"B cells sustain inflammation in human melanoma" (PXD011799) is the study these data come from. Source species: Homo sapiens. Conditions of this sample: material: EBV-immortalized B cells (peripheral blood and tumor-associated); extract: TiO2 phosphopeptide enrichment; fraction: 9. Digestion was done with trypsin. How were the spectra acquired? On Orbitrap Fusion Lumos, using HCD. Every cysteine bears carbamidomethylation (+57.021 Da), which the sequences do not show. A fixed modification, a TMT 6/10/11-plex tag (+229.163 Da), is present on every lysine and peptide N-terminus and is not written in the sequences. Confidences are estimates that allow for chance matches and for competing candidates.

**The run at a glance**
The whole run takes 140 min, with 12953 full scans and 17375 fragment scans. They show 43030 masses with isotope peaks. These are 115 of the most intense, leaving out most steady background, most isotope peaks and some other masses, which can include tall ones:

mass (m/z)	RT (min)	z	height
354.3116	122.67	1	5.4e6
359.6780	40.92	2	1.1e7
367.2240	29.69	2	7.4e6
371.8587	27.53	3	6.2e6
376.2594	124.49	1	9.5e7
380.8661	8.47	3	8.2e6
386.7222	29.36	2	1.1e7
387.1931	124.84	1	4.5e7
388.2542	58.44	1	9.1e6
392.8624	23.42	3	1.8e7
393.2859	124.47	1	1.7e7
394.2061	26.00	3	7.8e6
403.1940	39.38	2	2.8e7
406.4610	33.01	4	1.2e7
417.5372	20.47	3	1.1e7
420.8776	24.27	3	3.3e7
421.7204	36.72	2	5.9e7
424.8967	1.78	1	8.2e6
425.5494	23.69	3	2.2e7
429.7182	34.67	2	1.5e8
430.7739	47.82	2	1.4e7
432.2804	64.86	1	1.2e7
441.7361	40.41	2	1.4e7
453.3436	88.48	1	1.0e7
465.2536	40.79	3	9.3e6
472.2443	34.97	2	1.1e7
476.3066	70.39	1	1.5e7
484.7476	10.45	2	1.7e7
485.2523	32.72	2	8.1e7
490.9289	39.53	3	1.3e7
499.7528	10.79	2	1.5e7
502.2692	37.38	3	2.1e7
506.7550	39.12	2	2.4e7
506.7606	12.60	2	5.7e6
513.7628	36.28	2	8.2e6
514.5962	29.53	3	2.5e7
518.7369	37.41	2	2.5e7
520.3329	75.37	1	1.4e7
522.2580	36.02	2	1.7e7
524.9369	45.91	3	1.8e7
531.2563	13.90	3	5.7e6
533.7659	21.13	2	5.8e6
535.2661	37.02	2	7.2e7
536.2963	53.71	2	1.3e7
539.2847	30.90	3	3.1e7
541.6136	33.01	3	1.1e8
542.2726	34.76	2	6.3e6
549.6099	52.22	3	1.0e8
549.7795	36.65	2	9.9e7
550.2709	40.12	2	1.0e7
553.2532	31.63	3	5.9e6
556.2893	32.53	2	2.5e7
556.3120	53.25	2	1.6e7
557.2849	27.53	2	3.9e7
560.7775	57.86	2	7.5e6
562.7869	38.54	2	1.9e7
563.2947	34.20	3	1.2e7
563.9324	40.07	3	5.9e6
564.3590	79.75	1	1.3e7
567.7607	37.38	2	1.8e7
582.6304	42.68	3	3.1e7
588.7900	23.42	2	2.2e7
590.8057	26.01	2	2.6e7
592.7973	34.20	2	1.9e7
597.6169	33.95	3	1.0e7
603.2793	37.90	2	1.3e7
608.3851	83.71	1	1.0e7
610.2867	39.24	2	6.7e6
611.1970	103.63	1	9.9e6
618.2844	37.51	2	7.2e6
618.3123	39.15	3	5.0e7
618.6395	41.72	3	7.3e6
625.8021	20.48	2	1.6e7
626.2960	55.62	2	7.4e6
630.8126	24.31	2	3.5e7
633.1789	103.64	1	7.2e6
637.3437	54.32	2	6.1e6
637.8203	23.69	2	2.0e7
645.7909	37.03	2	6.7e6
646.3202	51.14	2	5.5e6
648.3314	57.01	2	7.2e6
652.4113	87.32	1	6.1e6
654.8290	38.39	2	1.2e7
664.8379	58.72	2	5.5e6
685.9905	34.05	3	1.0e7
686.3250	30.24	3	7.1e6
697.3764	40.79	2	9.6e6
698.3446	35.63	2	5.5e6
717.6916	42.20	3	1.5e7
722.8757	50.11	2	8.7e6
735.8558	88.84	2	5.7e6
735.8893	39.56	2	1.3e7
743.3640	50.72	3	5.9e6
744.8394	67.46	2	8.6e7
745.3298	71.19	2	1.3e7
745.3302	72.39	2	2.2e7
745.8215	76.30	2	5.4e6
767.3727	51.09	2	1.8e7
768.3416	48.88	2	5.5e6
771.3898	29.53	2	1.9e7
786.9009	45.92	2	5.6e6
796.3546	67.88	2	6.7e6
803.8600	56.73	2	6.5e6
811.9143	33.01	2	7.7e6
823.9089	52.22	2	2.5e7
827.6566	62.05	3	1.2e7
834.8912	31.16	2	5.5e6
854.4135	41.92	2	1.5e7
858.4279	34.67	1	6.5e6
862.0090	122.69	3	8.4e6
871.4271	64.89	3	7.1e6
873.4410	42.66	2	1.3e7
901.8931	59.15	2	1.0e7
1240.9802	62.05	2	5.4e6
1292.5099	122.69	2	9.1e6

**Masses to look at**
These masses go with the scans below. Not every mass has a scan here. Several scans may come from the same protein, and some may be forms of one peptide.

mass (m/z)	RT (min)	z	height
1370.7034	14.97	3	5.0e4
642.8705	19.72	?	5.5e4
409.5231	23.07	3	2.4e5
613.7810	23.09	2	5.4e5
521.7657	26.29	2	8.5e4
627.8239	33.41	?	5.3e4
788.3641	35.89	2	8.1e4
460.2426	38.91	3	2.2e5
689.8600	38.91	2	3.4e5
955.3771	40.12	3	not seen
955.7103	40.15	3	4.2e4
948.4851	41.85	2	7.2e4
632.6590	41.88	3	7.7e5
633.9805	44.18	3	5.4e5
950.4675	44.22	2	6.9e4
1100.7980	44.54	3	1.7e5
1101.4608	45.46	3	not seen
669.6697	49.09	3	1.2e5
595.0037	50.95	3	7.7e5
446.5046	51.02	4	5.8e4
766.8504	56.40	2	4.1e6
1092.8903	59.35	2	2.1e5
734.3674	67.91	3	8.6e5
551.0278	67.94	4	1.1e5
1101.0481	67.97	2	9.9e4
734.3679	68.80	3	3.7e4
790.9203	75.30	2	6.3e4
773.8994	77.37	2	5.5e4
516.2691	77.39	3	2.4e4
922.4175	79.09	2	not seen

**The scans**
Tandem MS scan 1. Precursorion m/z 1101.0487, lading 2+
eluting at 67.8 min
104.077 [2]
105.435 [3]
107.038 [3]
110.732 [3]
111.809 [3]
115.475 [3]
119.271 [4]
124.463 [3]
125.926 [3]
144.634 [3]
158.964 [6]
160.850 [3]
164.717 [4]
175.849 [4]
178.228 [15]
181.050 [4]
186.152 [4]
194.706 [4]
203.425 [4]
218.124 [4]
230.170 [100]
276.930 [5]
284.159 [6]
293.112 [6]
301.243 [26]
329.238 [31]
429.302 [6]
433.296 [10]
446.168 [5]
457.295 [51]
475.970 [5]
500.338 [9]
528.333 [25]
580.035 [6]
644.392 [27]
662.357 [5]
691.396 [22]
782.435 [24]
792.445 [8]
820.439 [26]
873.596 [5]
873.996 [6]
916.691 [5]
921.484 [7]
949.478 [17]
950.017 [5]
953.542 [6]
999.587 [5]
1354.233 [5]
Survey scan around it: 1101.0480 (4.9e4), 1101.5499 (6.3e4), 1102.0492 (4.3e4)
ID: VQAYEEPSVASS(ph)PNGK (75%) / VQAYEEPSVAS(ph)SPNGK (15%) / VQAYEEPS(ph)VASSPNGK (10%)
Peak annotations (top candidate):
intact tag: 230.170
internal PSV: 284.159
internal YE: 293.112
a1: 301.243
b1: 329.238
a2: 429.302
y2: 433.296
b2: 457.295
a3: 500.338
b3: 528.333
y4: 644.392
b4: 691.396
a5: 792.445
b5: 820.439
a6: 921.484
b6: 949.478

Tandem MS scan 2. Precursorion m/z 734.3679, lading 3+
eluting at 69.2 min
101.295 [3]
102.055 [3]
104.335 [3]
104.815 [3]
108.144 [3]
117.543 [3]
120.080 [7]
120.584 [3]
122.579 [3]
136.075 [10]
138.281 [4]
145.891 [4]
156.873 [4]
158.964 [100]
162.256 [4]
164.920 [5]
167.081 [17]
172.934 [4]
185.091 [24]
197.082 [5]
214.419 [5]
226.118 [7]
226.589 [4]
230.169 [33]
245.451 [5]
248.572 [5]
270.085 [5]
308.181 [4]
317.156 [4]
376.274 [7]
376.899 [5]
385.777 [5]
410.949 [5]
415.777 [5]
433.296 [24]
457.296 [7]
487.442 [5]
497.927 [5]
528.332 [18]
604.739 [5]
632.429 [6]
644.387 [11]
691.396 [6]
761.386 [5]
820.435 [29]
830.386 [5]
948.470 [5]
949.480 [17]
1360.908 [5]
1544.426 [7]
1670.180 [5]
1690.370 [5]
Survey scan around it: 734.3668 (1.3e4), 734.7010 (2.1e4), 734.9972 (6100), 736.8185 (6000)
ID: VQAYEEPSVASS(ph)PNGK (75%) / VQAYEEPSVAS(ph)SPNGK (15%) / VQAYEEPS(ph)VASSPNGK (5%)
Peak annotations (top candidate):
imm E: 102.055
imm Y: 136.075
intact tag: 230.169
y1: 376.274
y2: 433.296
b2: 457.296
b3: 528.332
y4: 644.387
b4: 691.396
b5: 820.435
b6: 949.480

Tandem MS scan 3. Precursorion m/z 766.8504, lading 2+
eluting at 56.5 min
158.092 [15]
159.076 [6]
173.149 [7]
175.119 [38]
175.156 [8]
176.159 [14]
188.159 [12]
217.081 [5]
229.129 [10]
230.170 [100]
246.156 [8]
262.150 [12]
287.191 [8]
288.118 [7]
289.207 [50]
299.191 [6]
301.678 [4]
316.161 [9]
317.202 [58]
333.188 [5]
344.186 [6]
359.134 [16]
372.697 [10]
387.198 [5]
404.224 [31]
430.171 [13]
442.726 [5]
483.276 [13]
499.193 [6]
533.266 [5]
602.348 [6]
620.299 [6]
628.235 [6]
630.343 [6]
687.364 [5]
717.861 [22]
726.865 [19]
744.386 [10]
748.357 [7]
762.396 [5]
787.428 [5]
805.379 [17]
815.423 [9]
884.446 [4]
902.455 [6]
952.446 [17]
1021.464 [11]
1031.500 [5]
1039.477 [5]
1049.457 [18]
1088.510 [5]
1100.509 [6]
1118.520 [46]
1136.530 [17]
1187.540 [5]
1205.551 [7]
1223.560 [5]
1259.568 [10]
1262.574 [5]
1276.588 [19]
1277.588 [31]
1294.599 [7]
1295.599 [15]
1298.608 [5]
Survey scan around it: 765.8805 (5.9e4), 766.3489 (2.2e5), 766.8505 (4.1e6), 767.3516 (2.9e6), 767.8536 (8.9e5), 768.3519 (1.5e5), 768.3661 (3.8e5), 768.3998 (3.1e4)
ID: SPS(ph)FGGASEASAR (60%) / S(ph)PSFGGASEASAR (40%)
Peak annotations (top candidate):
y1-17: 158.092
internal AS: 159.076
y1: 175.119
internal SE: 217.081
y2-17: 229.129
intact tag: 230.170
y2: 246.156
internal ASE: 288.118
a1: 289.207
y3-17: 316.161
b1: 317.202
y3: 333.188
y4-17: 387.198
y4: 404.224
b3-98: 483.276
y5: 533.266
y6: 620.299
b4-98: 630.343
b5-98: 687.364
prec-98^2: 717.861
b6-98: 744.386
y8: 748.357
y9: 805.379
b7-98: 815.423
b8-98: 902.455
y10: 952.446
y11-98: 1021.464
b9-98: 1031.500
y12-98: 1118.520

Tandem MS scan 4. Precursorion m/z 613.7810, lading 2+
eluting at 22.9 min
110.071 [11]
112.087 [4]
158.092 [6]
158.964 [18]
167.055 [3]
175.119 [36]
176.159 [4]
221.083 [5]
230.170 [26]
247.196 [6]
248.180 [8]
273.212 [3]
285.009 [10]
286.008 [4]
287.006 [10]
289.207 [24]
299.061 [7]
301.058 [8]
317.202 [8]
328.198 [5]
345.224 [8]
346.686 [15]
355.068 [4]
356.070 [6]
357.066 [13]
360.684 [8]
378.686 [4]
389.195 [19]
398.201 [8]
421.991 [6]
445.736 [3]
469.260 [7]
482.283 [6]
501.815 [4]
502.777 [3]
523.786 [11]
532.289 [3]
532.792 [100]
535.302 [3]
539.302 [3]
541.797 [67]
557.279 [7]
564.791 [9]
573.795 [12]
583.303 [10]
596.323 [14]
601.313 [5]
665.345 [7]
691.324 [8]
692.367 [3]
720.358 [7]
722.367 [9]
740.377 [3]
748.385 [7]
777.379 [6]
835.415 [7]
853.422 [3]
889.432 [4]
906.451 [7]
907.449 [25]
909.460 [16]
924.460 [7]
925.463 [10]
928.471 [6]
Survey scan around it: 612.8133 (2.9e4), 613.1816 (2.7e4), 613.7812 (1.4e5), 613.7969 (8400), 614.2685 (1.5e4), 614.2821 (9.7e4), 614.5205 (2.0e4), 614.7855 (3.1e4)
ID: SM(ox)S(ph)GGHGLR (95%)
Peak annotations:
imm H: 110.071
imm R-17: 112.087
y1-17: 158.092
y1: 175.119
intact tag: 230.170
a1: 289.207
b1: 317.202
y3-17: 328.198
y3: 345.224
y4: 482.283
y5: 539.302
prec-98^2: 564.791
y6: 596.323
y7-98: 665.345

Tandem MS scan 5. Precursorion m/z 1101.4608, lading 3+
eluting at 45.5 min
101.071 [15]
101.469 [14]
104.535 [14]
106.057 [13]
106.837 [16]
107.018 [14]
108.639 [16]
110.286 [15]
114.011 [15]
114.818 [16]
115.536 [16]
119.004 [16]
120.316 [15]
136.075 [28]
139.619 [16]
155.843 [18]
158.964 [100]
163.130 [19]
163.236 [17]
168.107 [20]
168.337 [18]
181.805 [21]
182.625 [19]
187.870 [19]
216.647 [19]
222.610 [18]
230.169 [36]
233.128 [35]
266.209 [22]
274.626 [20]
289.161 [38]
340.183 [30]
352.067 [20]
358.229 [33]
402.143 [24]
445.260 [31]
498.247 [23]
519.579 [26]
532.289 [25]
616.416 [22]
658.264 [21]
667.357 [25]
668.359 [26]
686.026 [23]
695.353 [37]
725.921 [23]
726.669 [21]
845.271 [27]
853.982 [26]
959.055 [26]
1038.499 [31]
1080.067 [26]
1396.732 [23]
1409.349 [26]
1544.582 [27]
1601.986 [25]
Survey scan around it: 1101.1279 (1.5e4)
ID: QSSYSQQPY(ph)NNQGQQQNM(ox)ESSGSQGGR at M+2 (20%) / QSSYSQQPYNNQGQQQNM(ox)ES(ph)SGSQGGR at M+2 (5%) / QSSYSQQPYNNQGQQQNM(ox)ESS(ph)GSQGGR at M+2 (5%) / QSSYSQQPY(ph)N(deam)NQGQQQNM(ox)ESSGSQGGR at M+1 (5%)
Peak annotations (top candidate):
imm Q: 101.071
imm Y: 136.075
intact tag: 230.169
y3: 289.161
b1: 358.229
b2: 445.260
b3: 532.289
a4: 667.357
a4 iso1: 668.359
b4: 695.353
b7: 1038.499

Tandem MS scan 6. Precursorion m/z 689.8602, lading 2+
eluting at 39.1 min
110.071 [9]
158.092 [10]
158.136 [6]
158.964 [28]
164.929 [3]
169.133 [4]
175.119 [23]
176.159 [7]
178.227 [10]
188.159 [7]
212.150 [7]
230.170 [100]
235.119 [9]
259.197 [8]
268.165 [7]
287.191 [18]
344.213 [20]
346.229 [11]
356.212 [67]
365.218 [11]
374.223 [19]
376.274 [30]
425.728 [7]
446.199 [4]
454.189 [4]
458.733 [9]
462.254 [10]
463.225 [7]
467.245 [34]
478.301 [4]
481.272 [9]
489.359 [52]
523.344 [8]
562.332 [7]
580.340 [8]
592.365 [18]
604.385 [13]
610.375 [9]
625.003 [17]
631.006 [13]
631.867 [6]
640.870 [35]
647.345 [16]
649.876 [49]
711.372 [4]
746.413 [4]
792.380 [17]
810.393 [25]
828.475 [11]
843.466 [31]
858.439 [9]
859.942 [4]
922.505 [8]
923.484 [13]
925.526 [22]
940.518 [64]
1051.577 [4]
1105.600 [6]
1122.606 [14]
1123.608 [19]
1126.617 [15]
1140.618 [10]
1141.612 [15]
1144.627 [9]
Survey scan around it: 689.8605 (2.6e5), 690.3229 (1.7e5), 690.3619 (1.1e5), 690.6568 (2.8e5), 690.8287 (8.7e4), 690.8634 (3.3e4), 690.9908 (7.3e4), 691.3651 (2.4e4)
ID: GS(ph)PHSDLK (99%)
Peak annotations:
imm H: 110.071
intact tag: 230.170
a1: 259.197
b1: 287.191
b2-98: 356.212
y1: 376.274
b2: 454.189
y2: 489.359
y3: 604.385
prec-98^2: 640.870
b6-98: 792.380
y5: 828.475
y6: 925.526

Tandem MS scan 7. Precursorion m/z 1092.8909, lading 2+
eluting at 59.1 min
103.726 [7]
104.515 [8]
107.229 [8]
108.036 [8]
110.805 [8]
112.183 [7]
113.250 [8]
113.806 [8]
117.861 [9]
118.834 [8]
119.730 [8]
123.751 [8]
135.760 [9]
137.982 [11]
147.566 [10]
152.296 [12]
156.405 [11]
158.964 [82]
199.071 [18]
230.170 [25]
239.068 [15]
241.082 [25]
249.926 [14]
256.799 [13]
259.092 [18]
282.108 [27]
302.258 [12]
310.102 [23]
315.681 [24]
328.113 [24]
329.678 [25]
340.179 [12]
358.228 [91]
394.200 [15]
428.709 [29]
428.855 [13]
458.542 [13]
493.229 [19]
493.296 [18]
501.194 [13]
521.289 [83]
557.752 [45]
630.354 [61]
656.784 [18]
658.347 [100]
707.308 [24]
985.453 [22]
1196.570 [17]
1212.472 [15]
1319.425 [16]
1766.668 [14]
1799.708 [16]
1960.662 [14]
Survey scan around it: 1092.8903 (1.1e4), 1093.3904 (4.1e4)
ID: QYHES(ph)EEES(ph)EEEEAA (90%)
Peak annotations:
intact tag: 230.170
b1: 358.228
a2: 493.296
b2: 521.289
b7-98^2: 557.752
a3: 630.354
b3: 658.347
b6-98: 985.453
b7: 1212.472

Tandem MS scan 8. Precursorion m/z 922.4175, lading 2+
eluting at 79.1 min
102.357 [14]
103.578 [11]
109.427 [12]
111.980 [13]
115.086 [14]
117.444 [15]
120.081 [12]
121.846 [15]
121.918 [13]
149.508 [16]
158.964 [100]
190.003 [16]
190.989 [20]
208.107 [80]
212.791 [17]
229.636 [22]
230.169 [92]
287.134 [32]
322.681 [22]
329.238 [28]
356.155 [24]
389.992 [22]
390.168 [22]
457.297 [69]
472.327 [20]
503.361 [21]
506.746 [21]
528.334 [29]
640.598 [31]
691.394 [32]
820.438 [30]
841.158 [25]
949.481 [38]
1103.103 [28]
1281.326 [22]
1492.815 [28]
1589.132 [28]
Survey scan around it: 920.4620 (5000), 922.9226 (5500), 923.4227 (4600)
ID: VQAYEEPSVASS(ph)PNG (90%)
Peak annotations:
intact tag: 230.169
y3: 287.134
b1: 329.238
y4-98: 356.155
b2: 457.297
b3: 528.334
b4: 691.394
b5: 820.438
b6: 949.481

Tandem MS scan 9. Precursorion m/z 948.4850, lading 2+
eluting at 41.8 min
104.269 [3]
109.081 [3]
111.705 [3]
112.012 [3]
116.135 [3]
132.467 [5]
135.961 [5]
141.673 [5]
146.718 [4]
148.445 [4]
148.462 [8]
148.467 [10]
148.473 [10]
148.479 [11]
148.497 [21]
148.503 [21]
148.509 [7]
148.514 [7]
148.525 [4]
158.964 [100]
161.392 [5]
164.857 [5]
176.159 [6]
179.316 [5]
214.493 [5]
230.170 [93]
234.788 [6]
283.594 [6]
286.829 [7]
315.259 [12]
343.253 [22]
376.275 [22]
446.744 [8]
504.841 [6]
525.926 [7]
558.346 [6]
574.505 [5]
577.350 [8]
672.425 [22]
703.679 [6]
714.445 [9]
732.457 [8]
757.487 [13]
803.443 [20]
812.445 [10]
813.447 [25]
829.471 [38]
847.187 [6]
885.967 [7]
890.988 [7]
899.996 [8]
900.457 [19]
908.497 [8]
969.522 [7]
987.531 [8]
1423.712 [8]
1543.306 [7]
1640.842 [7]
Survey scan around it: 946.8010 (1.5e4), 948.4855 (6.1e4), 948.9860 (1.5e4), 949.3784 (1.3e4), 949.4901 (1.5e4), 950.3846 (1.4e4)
ID: ISQRDPS(ph)PESNK (99%)
Peak annotations:
intact tag: 230.170
a1: 315.259
b1: 343.253
y1: 376.275
b3: 558.346
y3: 577.350
b4: 714.445
y5: 803.443
b5-17: 812.445
b5: 829.471
y7-98: 969.522

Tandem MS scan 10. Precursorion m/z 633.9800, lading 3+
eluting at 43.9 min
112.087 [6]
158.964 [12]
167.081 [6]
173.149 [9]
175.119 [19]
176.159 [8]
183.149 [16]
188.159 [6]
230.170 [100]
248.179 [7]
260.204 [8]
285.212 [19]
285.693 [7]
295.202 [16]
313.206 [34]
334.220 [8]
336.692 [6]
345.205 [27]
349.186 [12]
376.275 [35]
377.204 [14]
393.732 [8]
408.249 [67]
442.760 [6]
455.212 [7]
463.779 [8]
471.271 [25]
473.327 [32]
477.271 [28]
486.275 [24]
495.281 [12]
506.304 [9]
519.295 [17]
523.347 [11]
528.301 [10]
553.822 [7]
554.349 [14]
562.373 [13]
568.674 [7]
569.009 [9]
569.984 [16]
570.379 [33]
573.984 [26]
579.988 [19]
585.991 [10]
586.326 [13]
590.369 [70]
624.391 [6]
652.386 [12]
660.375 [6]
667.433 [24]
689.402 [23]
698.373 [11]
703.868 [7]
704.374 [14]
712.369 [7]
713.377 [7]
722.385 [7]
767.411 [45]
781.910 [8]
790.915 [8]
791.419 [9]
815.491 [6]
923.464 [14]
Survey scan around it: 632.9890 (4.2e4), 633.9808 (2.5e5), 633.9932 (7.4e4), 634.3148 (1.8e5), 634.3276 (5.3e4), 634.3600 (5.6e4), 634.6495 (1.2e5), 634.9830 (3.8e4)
ID: M(ox)PIEDSS(ph)PEKGR (90%) / M(ox)PIEDS(ph)SPEKGR (5%)
Peak annotations (top candidate):
imm R-17: 112.087
y1: 175.119
intact tag: 230.170
y3^2: 295.202
b1: 377.204
y5^2: 408.249
y6-98^2: 442.760
y7-98^2: 486.275
b4-64: 652.386
b4-18: 698.373
y11-98^2: 713.377
b5-64: 767.411
y5: 815.491

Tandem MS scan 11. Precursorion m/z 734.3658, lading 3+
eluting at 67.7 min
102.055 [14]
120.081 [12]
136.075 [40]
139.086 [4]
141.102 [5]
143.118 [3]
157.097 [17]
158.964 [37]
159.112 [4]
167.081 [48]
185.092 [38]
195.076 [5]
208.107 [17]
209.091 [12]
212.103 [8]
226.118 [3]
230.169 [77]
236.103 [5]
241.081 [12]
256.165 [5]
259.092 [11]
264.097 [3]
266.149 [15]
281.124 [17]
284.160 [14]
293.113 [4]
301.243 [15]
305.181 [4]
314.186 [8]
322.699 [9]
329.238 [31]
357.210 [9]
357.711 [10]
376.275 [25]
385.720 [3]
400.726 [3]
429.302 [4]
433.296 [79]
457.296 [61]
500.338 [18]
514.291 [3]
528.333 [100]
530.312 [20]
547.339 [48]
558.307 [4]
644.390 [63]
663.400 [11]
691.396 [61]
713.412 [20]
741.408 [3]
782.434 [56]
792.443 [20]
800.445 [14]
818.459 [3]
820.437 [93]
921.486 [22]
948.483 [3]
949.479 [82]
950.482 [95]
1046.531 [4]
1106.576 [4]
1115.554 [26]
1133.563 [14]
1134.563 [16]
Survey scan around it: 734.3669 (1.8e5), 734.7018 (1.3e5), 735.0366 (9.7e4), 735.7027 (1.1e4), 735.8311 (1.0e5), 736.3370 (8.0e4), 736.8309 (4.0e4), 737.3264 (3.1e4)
Against scan 8, this peptide measures about 357.26 Da heavier. The peaks in common include that scan's b1, b2, b3, b4, b5 and b6. Moved by the same mass: that scan's y3 to 644.390 (y4 here).
ID: VQAYEEPSVASS(ph)PNGK (98%)
Peak annotations:
imm E: 102.055
imm Y: 136.075
internal PS-28: 157.097
internal PS-18: 167.081
internal PS: 185.092
internal PN: 212.103
intact tag: 230.169
internal EE-18: 241.081
internal EE: 259.092
internal PSV-18: 266.149
internal PSV: 284.160
internal YE: 293.113
a1: 301.243
y4-17^2: 314.186
y4^2: 322.699
b1: 329.238
y5-98^2: 357.210
y1: 376.275
y6-98^2: 400.726
a2: 429.302
y2: 433.296
b2: 457.296
a3: 500.338
b3: 528.333
y3-17: 530.312
y3: 547.339
y4: 644.390
a4: 663.400
b4: 691.396
y5-98: 713.412
a5: 792.443
y6-98: 800.445
b5: 820.437
a6: 921.486
b6: 949.479
b6 iso1: 950.482
b7: 1046.531
b8-18: 1115.554
b8: 1133.563
b8 iso1: 1134.563

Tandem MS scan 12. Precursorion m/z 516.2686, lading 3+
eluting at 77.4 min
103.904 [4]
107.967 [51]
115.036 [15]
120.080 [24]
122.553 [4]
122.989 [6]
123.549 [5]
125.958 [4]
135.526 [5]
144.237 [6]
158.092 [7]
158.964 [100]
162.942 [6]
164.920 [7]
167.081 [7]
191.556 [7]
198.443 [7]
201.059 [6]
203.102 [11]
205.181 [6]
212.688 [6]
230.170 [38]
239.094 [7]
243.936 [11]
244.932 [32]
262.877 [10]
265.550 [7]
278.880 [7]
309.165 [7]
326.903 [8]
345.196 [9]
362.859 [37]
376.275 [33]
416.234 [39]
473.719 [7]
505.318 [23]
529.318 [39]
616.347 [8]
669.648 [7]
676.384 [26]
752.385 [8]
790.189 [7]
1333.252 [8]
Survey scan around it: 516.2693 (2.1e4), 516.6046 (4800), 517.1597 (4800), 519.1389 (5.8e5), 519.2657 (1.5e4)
ID: DALFAS(ph)QEK (99%)
Peak annotations:
imm F: 120.080
intact tag: 230.170
b1: 345.196
y1: 376.275
b2: 416.234
y2: 505.318
b3: 529.318
y3-17: 616.347
b4: 676.384

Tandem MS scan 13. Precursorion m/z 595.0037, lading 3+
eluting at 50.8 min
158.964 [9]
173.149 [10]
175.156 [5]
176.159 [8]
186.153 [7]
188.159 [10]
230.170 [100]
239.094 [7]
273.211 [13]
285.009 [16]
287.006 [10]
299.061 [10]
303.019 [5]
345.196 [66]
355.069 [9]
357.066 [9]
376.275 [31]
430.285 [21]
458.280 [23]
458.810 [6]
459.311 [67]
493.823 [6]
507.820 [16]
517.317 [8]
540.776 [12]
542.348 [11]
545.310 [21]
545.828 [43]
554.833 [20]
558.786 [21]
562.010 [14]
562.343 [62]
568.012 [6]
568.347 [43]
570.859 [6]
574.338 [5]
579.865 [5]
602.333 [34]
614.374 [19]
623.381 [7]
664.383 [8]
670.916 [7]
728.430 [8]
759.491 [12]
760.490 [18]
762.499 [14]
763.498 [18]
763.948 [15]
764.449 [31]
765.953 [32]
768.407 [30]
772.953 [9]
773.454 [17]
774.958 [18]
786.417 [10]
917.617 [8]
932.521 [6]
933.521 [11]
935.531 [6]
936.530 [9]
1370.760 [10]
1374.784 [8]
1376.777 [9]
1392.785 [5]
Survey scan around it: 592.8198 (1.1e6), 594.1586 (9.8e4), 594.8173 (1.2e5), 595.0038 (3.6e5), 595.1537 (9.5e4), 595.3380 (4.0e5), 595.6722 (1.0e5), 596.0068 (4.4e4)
ID: DISGPS(ph)PSKK (99%)
Peak annotations:
intact tag: 230.170
b1: 345.196
y1: 376.275
a2: 430.285
b2: 458.280
y4^2: 459.311
y5-98^2: 493.823
a3: 517.317
y6-98^2: 542.348
b3: 545.310
prec-98^3: 562.343
y7-98^2: 570.859
a4: 574.338
b4: 602.333
y8-98^2: 614.374
y9-98^2: 670.916
b6-98: 768.407
y4: 917.617

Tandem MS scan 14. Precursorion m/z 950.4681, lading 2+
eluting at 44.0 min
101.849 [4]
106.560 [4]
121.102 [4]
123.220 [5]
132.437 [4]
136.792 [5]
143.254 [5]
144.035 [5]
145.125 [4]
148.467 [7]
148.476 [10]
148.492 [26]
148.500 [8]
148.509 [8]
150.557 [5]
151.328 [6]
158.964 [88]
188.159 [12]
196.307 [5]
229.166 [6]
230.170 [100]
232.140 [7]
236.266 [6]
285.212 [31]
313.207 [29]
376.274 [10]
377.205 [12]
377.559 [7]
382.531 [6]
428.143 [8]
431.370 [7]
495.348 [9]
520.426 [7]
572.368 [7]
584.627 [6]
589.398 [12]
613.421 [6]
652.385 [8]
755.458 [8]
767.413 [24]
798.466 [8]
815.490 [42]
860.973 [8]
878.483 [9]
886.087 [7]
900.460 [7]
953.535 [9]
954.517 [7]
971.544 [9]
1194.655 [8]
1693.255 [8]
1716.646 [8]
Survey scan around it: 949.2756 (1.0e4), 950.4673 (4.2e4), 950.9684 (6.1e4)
ID: M(ox)PIEDSS(ph)PEKGR (75%) / M(ox)PIEDS(ph)SPEKGR (15%)
Peak annotations (top candidate):
intact tag: 230.170
y2: 232.140
b1: 377.205
y3-17: 572.368
y3: 589.398
b4-64: 652.385
b5-64: 767.413
y5-17: 798.466
y5: 815.490
y7-98: 971.544

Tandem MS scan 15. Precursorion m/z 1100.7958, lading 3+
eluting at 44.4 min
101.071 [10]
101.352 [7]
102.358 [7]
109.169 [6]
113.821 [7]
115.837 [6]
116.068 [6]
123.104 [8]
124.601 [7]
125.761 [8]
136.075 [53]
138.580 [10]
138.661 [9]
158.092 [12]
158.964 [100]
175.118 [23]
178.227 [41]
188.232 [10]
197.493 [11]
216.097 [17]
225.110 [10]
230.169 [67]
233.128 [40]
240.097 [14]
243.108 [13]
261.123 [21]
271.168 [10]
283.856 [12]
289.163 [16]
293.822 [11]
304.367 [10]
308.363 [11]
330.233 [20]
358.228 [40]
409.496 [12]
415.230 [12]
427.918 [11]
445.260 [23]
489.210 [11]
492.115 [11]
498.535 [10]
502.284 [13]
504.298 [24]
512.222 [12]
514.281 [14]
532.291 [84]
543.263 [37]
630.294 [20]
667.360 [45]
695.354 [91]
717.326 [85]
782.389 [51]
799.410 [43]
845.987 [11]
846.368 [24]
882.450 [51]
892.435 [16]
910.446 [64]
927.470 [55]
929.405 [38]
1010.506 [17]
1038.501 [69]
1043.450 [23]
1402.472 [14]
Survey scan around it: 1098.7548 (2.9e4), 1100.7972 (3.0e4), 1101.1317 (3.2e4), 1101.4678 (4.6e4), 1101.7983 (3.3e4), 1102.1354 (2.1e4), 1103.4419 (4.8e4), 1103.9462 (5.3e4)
ID: QSSYSQQPYNNQGQQQNM(ox)ESSGS(ph)QGGR (95%) / QSSYSQQPYNNQGQQQNM(ox)ESS(ph)GSQGGR (5%)
Peak annotations (top candidate):
imm Q: 101.071
imm Y: 136.075
y1-17: 158.092
y1: 175.118
internal SQ: 216.097
intact tag: 230.169
internal PY-28: 233.128
internal NQ: 243.108
internal PY: 261.123
y3: 289.163
a1: 330.233
b1: 358.228
b2: 445.260
internal PYNN: 489.210
a3: 504.298
b3-18: 514.281
b3: 532.291
y6-98: 543.263
y7-98: 630.294
a4: 667.360
b4: 695.354
y8-98: 717.326
b5: 782.389
y9-98: 846.368
a6: 882.450
b6-18: 892.435
b6: 910.446
a7: 1010.506
b7: 1038.501

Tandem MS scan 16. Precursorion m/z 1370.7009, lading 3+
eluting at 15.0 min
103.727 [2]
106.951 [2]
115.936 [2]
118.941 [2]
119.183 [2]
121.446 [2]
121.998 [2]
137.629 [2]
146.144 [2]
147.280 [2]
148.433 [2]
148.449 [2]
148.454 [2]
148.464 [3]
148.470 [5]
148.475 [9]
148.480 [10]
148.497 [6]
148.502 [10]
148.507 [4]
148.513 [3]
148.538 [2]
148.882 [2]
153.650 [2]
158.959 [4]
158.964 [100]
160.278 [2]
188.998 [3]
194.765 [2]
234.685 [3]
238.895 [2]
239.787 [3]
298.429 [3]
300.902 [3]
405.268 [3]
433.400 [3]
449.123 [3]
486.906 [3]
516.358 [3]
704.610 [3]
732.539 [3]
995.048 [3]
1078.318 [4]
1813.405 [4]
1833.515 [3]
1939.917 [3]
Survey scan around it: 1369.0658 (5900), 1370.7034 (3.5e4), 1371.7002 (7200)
ID: not identified

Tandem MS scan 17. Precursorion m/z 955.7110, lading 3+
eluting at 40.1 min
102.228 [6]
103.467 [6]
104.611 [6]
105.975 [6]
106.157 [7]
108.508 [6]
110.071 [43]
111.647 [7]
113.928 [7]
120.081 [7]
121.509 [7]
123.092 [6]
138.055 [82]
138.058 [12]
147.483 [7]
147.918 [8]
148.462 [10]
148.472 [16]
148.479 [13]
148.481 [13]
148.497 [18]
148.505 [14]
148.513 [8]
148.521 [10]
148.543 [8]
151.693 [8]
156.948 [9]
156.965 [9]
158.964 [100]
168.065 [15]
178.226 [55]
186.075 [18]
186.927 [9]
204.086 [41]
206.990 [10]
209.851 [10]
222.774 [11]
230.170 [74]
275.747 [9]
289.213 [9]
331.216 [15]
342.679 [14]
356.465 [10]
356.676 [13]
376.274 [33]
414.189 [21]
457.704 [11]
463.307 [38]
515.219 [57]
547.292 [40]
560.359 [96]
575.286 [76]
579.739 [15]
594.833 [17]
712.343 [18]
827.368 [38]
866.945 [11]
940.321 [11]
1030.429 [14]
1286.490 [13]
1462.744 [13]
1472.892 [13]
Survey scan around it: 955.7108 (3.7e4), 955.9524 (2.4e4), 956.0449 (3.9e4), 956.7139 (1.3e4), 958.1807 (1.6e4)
ID: ESEHDSDESSDDDSDS(ph)EEPSK at M+1 (30%) / ESEHDSDESSDDDS(ph)DSEEPSK at M+1 (20%) / ESEHDSDES(ph)SDDDSDSEEPSK at M+1 (20%) / ESEHDSDESS(ph)DDDSDSEEPSK at M+1 (15%)
Peak annotations (top candidate):
imm H: 110.071
intact tag: 230.170
a1: 331.216
b4^2: 356.676
y1: 376.274
b5^2: 414.189
b6^2: 457.704
y2: 463.307
b7^2: 515.219
a3: 547.292
y3: 560.359
b3: 575.286
b8^2: 579.739
b4: 712.343
b5: 827.368

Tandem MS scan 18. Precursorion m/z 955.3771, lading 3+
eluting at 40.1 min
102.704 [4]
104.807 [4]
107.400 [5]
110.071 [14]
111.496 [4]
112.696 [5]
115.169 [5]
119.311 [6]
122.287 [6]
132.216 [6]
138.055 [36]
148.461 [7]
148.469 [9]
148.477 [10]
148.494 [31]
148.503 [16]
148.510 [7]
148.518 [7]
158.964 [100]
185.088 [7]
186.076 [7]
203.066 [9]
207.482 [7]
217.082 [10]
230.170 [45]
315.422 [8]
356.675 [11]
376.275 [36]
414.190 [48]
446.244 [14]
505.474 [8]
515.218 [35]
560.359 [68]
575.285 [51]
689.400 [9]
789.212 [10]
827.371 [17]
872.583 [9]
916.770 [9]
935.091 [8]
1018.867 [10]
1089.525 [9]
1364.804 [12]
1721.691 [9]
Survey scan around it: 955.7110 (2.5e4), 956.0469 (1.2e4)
ID: ESEHDSDESSDDDSDS(ph)EEPSK (45%) / ESEHDSDESSDDDS(ph)DSEEPSK (30%) / ESEHDSDES(ph)SDDDSDSEEPSK (10%) / ESEHDSDESS(ph)DDDSDSEEPSK (5%)
Peak annotations (top candidate):
imm H: 110.071
internal DS: 203.066
internal SE: 217.082
intact tag: 230.170
b4^2: 356.675
y1: 376.275
b5^2: 414.190
b2: 446.244
b7^2: 515.218
y3: 560.359
b3: 575.285
y4: 689.400
b5: 827.371
y8-98: 1089.525

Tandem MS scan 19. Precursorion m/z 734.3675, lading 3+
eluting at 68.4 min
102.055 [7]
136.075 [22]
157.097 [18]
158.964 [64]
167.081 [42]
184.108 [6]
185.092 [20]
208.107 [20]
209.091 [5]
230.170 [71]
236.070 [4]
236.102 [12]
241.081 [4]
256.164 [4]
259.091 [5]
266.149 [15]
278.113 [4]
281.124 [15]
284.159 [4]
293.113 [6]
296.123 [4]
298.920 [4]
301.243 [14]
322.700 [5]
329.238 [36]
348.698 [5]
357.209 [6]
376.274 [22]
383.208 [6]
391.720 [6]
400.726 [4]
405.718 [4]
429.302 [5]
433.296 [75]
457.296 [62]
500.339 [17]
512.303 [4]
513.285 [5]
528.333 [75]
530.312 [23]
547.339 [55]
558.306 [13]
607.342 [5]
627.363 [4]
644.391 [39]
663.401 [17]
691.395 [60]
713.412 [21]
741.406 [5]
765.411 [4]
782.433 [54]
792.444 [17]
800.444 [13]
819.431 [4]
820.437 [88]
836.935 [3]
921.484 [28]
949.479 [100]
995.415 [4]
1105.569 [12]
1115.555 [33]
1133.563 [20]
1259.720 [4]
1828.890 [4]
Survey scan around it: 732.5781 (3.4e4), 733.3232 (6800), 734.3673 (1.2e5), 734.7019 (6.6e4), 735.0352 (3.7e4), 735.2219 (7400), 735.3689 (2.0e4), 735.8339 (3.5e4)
The same precursor as scan 11. Recurring here: scan 11's b5, b6, b8, y1, y2, y3, y4 and y4^2.
ID: VQAYEEPSVASS(ph)PNGK (98%)
Peak annotations:
imm E: 102.055
imm Y: 136.075
internal PS-28: 157.097
internal PS-18: 167.081
internal PS: 185.092
intact tag: 230.170
internal EE-18: 241.081
internal EE: 259.091
internal PSV-18: 266.149
internal PSV: 284.159
internal YE: 293.113
a1: 301.243
y4^2: 322.700
b1: 329.238
y5-98^2: 357.209
y1: 376.274
y6-98^2: 400.726
a2: 429.302
y2: 433.296
b2: 457.296
a3: 500.339
b3: 528.333
y3-17: 530.312
y3: 547.339
y4-17: 627.363
y4: 644.391
a4: 663.401
b4: 691.395
y5-98: 713.412
a5: 792.444
y6-98: 800.444
b5: 820.437
a6: 921.484
b6: 949.479
a8: 1105.569
b8-18: 1115.555
b8: 1133.563

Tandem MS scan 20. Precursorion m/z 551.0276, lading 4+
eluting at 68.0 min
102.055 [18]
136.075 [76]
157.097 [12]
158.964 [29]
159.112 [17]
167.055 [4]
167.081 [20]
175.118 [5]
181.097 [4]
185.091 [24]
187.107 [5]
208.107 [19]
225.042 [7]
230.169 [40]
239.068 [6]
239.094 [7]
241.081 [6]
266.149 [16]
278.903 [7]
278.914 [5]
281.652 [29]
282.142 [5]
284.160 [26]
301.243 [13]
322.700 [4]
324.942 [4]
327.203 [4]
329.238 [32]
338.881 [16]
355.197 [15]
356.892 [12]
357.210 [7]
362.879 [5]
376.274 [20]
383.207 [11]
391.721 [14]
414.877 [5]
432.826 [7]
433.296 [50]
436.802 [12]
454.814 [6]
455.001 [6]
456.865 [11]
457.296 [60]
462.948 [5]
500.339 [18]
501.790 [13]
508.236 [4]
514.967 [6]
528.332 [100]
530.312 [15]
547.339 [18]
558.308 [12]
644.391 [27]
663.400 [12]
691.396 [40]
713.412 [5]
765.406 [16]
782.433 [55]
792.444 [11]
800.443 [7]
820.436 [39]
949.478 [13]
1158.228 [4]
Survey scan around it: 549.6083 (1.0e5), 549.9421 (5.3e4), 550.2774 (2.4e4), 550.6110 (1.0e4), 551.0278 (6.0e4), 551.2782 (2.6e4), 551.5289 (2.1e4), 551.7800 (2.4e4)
Same neutral mass as scan 19, in a different charge state and at about the same time. The peaks in common include that scan's b4, b5, b6, y1, y2, y3, y4 and y4^2.
ID: VQAYEEPSVASS(ph)PNGK (95%)
Peak annotations:
imm E: 102.055
imm Y: 136.075
internal PS-28: 157.097
internal SV-28: 159.112
internal PS-18: 167.081
internal PS: 185.091
internal SV: 187.107
intact tag: 230.169
internal PSV-18: 266.149
internal PSV: 284.160
a1: 301.243
y4^2: 322.700
b1: 329.238
internal PSVA: 355.197
y5-98^2: 357.210
y1: 376.274
y2: 433.296
b2: 457.296
a3: 500.339
b3: 528.332
y3-17: 530.312
y3: 547.339
y4: 644.391
a4: 663.400
b4: 691.396
y5-98: 713.412
a5: 792.444
y6-98: 800.443
b5: 820.436
b6: 949.478

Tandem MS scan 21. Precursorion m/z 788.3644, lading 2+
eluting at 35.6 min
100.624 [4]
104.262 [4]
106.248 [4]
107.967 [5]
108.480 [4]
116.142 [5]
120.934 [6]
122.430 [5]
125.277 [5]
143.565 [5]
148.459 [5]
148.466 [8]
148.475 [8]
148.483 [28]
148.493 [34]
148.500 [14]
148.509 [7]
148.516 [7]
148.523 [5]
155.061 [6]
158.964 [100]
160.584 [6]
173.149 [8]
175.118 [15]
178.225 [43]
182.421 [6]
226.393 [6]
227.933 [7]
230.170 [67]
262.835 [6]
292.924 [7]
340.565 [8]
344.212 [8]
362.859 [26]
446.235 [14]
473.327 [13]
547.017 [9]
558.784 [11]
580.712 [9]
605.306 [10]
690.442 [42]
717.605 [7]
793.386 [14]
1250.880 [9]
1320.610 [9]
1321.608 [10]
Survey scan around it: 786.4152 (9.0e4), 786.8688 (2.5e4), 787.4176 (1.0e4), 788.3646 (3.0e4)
ID: NSSSSTIGS(ph)PSSR (85%)
Peak annotations:
y1: 175.118
intact tag: 230.170
b1: 344.212
y4: 446.235
b4: 605.306
b6: 793.386

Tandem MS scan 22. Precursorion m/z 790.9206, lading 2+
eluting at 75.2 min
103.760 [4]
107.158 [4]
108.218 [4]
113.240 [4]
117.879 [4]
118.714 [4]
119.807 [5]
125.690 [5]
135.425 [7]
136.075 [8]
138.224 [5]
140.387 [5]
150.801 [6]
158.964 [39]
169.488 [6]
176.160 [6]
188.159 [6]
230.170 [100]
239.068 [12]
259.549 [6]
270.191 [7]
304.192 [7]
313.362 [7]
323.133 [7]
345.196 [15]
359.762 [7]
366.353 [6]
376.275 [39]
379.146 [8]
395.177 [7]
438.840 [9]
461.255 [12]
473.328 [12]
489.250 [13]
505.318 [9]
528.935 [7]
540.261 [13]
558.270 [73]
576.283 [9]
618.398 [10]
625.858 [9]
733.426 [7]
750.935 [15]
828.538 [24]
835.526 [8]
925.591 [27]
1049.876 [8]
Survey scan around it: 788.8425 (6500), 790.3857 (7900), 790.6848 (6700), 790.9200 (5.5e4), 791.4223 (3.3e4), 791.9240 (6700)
ID: DGSS(ph)PPLLEK (99%)
Peak annotations:
intact tag: 230.170
b1: 345.196
y1: 376.275
a3: 461.255
b3: 489.250
y2: 505.318
b4-98: 558.270
y3: 618.398
y5: 828.538
y6: 925.591

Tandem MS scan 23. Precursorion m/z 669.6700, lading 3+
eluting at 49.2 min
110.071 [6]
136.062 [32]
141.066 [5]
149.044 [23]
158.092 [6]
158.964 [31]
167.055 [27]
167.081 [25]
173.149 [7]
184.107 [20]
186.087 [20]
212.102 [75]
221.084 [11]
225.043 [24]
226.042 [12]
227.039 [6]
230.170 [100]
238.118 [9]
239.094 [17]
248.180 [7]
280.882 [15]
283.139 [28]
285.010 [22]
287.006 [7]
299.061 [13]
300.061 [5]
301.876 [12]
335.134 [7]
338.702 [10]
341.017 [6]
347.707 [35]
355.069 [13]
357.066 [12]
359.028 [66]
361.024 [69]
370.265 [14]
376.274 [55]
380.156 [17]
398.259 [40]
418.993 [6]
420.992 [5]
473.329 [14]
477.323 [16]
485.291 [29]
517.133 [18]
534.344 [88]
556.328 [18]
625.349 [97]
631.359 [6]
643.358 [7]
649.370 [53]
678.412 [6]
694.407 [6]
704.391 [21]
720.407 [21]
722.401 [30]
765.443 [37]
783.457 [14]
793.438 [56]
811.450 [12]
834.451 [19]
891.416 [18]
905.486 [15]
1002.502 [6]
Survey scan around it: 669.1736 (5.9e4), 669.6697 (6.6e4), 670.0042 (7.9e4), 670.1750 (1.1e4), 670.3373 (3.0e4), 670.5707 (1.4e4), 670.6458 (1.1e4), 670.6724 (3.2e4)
ID: PASAS(ph)PAPNANADGTK (99%)
Peak annotations:
intact tag: 230.170
internal APN: 283.139
a2: 370.265
y1: 376.274
b2: 398.259
y2: 477.323
b3: 485.291
y3: 534.344
b4: 556.328
b5-98: 625.349
y4-18: 631.359
y4: 649.370
y5: 720.407
b6-98: 722.401
b7-98: 793.438
y6: 834.451
b7: 891.416
y7: 905.486
y8-17: 1002.502

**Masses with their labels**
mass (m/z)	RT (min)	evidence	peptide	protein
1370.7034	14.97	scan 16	unknown	-
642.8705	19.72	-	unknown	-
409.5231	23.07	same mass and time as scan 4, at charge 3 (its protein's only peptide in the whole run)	SM(ox)S(ph)GGHGLR	TSC2 (rests on one peptide)
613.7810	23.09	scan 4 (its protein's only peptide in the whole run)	SM(ox)S(ph)GGHGLR	TSC2 (rests on one peptide)
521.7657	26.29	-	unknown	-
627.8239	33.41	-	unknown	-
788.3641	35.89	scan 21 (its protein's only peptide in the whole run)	NSSSSTIGS(ph)PSSR	VPS13D (rests on one peptide)
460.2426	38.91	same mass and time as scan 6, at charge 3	GS(ph)PHSDLK	NCOR1
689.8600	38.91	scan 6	GS(ph)PHSDLK	NCOR1
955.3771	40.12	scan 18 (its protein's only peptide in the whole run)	ESEHDSDESSDDDSDS(ph)EEPSK (site uncertain)	PTPRC (rests on one peptide)
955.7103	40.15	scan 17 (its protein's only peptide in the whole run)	ESEHDSDESSDDDSDS(ph)EEPSK at M+1 (site uncertain)	PTPRC (rests on one peptide)
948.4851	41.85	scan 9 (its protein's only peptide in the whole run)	ISQRDPS(ph)PESNK	PHC3 (rests on one peptide)
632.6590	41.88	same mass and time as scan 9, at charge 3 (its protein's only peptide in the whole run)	ISQRDPS(ph)PESNK	PHC3 (rests on one peptide)
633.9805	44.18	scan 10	M(ox)PIEDSS(ph)PEKGR (site uncertain)	NCOR1
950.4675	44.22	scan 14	M(ox)PIEDSS(ph)PEKGR (site uncertain)	NCOR1
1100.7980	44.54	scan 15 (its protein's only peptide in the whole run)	QSSYSQQPYNNQGQQQNM(ox)ESSGS(ph)QGGR (site uncertain)	TAF15 (rests on one peptide)
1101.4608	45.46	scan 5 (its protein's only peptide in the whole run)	QSSYSQQPY(ph)NNQGQQQNM(ox)ESSGSQGGR at M+2 (only a guess)	TAF15, if the peptide is right (rests on one peptide)
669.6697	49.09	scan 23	PASAS(ph)PAPNANADGTK	BCOR
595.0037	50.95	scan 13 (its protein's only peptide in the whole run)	DISGPS(ph)PSKK	APIP (rests on one peptide)
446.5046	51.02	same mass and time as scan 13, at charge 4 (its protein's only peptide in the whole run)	DISGPS(ph)PSKK	APIP (rests on one peptide)
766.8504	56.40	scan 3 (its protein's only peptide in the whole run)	SPS(ph)FGGASEASAR (site uncertain)	TRAPPC12 (rests on one peptide)
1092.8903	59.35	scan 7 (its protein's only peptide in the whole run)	QYHES(ph)EEES(ph)EEEEAA	EIF1AD (rests on one peptide)
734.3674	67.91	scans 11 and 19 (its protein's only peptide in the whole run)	VQAYEEPSVASS(ph)PNGK	POP1 (rests on one peptide)
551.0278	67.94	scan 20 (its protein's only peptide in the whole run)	VQAYEEPSVASS(ph)PNGK	POP1 (rests on one peptide)
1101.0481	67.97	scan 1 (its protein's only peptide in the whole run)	VQAYEEPSVASS(ph)PNGK (site uncertain)	POP1 (rests on one peptide)
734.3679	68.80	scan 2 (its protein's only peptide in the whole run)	VQAYEEPSVASS(ph)PNGK (site uncertain)	POP1 (rests on one peptide)
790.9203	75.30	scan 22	DGSS(ph)PPLLEK	BCOR
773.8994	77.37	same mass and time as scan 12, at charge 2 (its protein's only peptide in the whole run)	DALFAS(ph)QEK	PEX19 (rests on one peptide)
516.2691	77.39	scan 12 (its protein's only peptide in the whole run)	DALFAS(ph)QEK	PEX19 (rests on one peptide)
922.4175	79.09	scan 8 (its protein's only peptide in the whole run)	VQAYEEPSVASS(ph)PNG	POP1 (rests on one peptide)

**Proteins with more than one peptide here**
- Scans 1, 2, 8, 11, 19 and 20: 2 peptides of Ribonucleases P/MRP protein subunit POP1 (POP1, Q99575). These scans cover residues 719-734 of its 1024 residues.
- Scans 6, 10 and 14: 2 peptides of Nuclear receptor corepressor 1 (NCOR1, O75376). These scans cover residues 1190-1201 and 1280-1287 of its 2440 residues.
- Scans 22 and 23: 2 peptides of BCL-6 corepressor (BCOR, Q6W2J9). These scans cover residues 420-429 and 567-582 of its 1755 residues.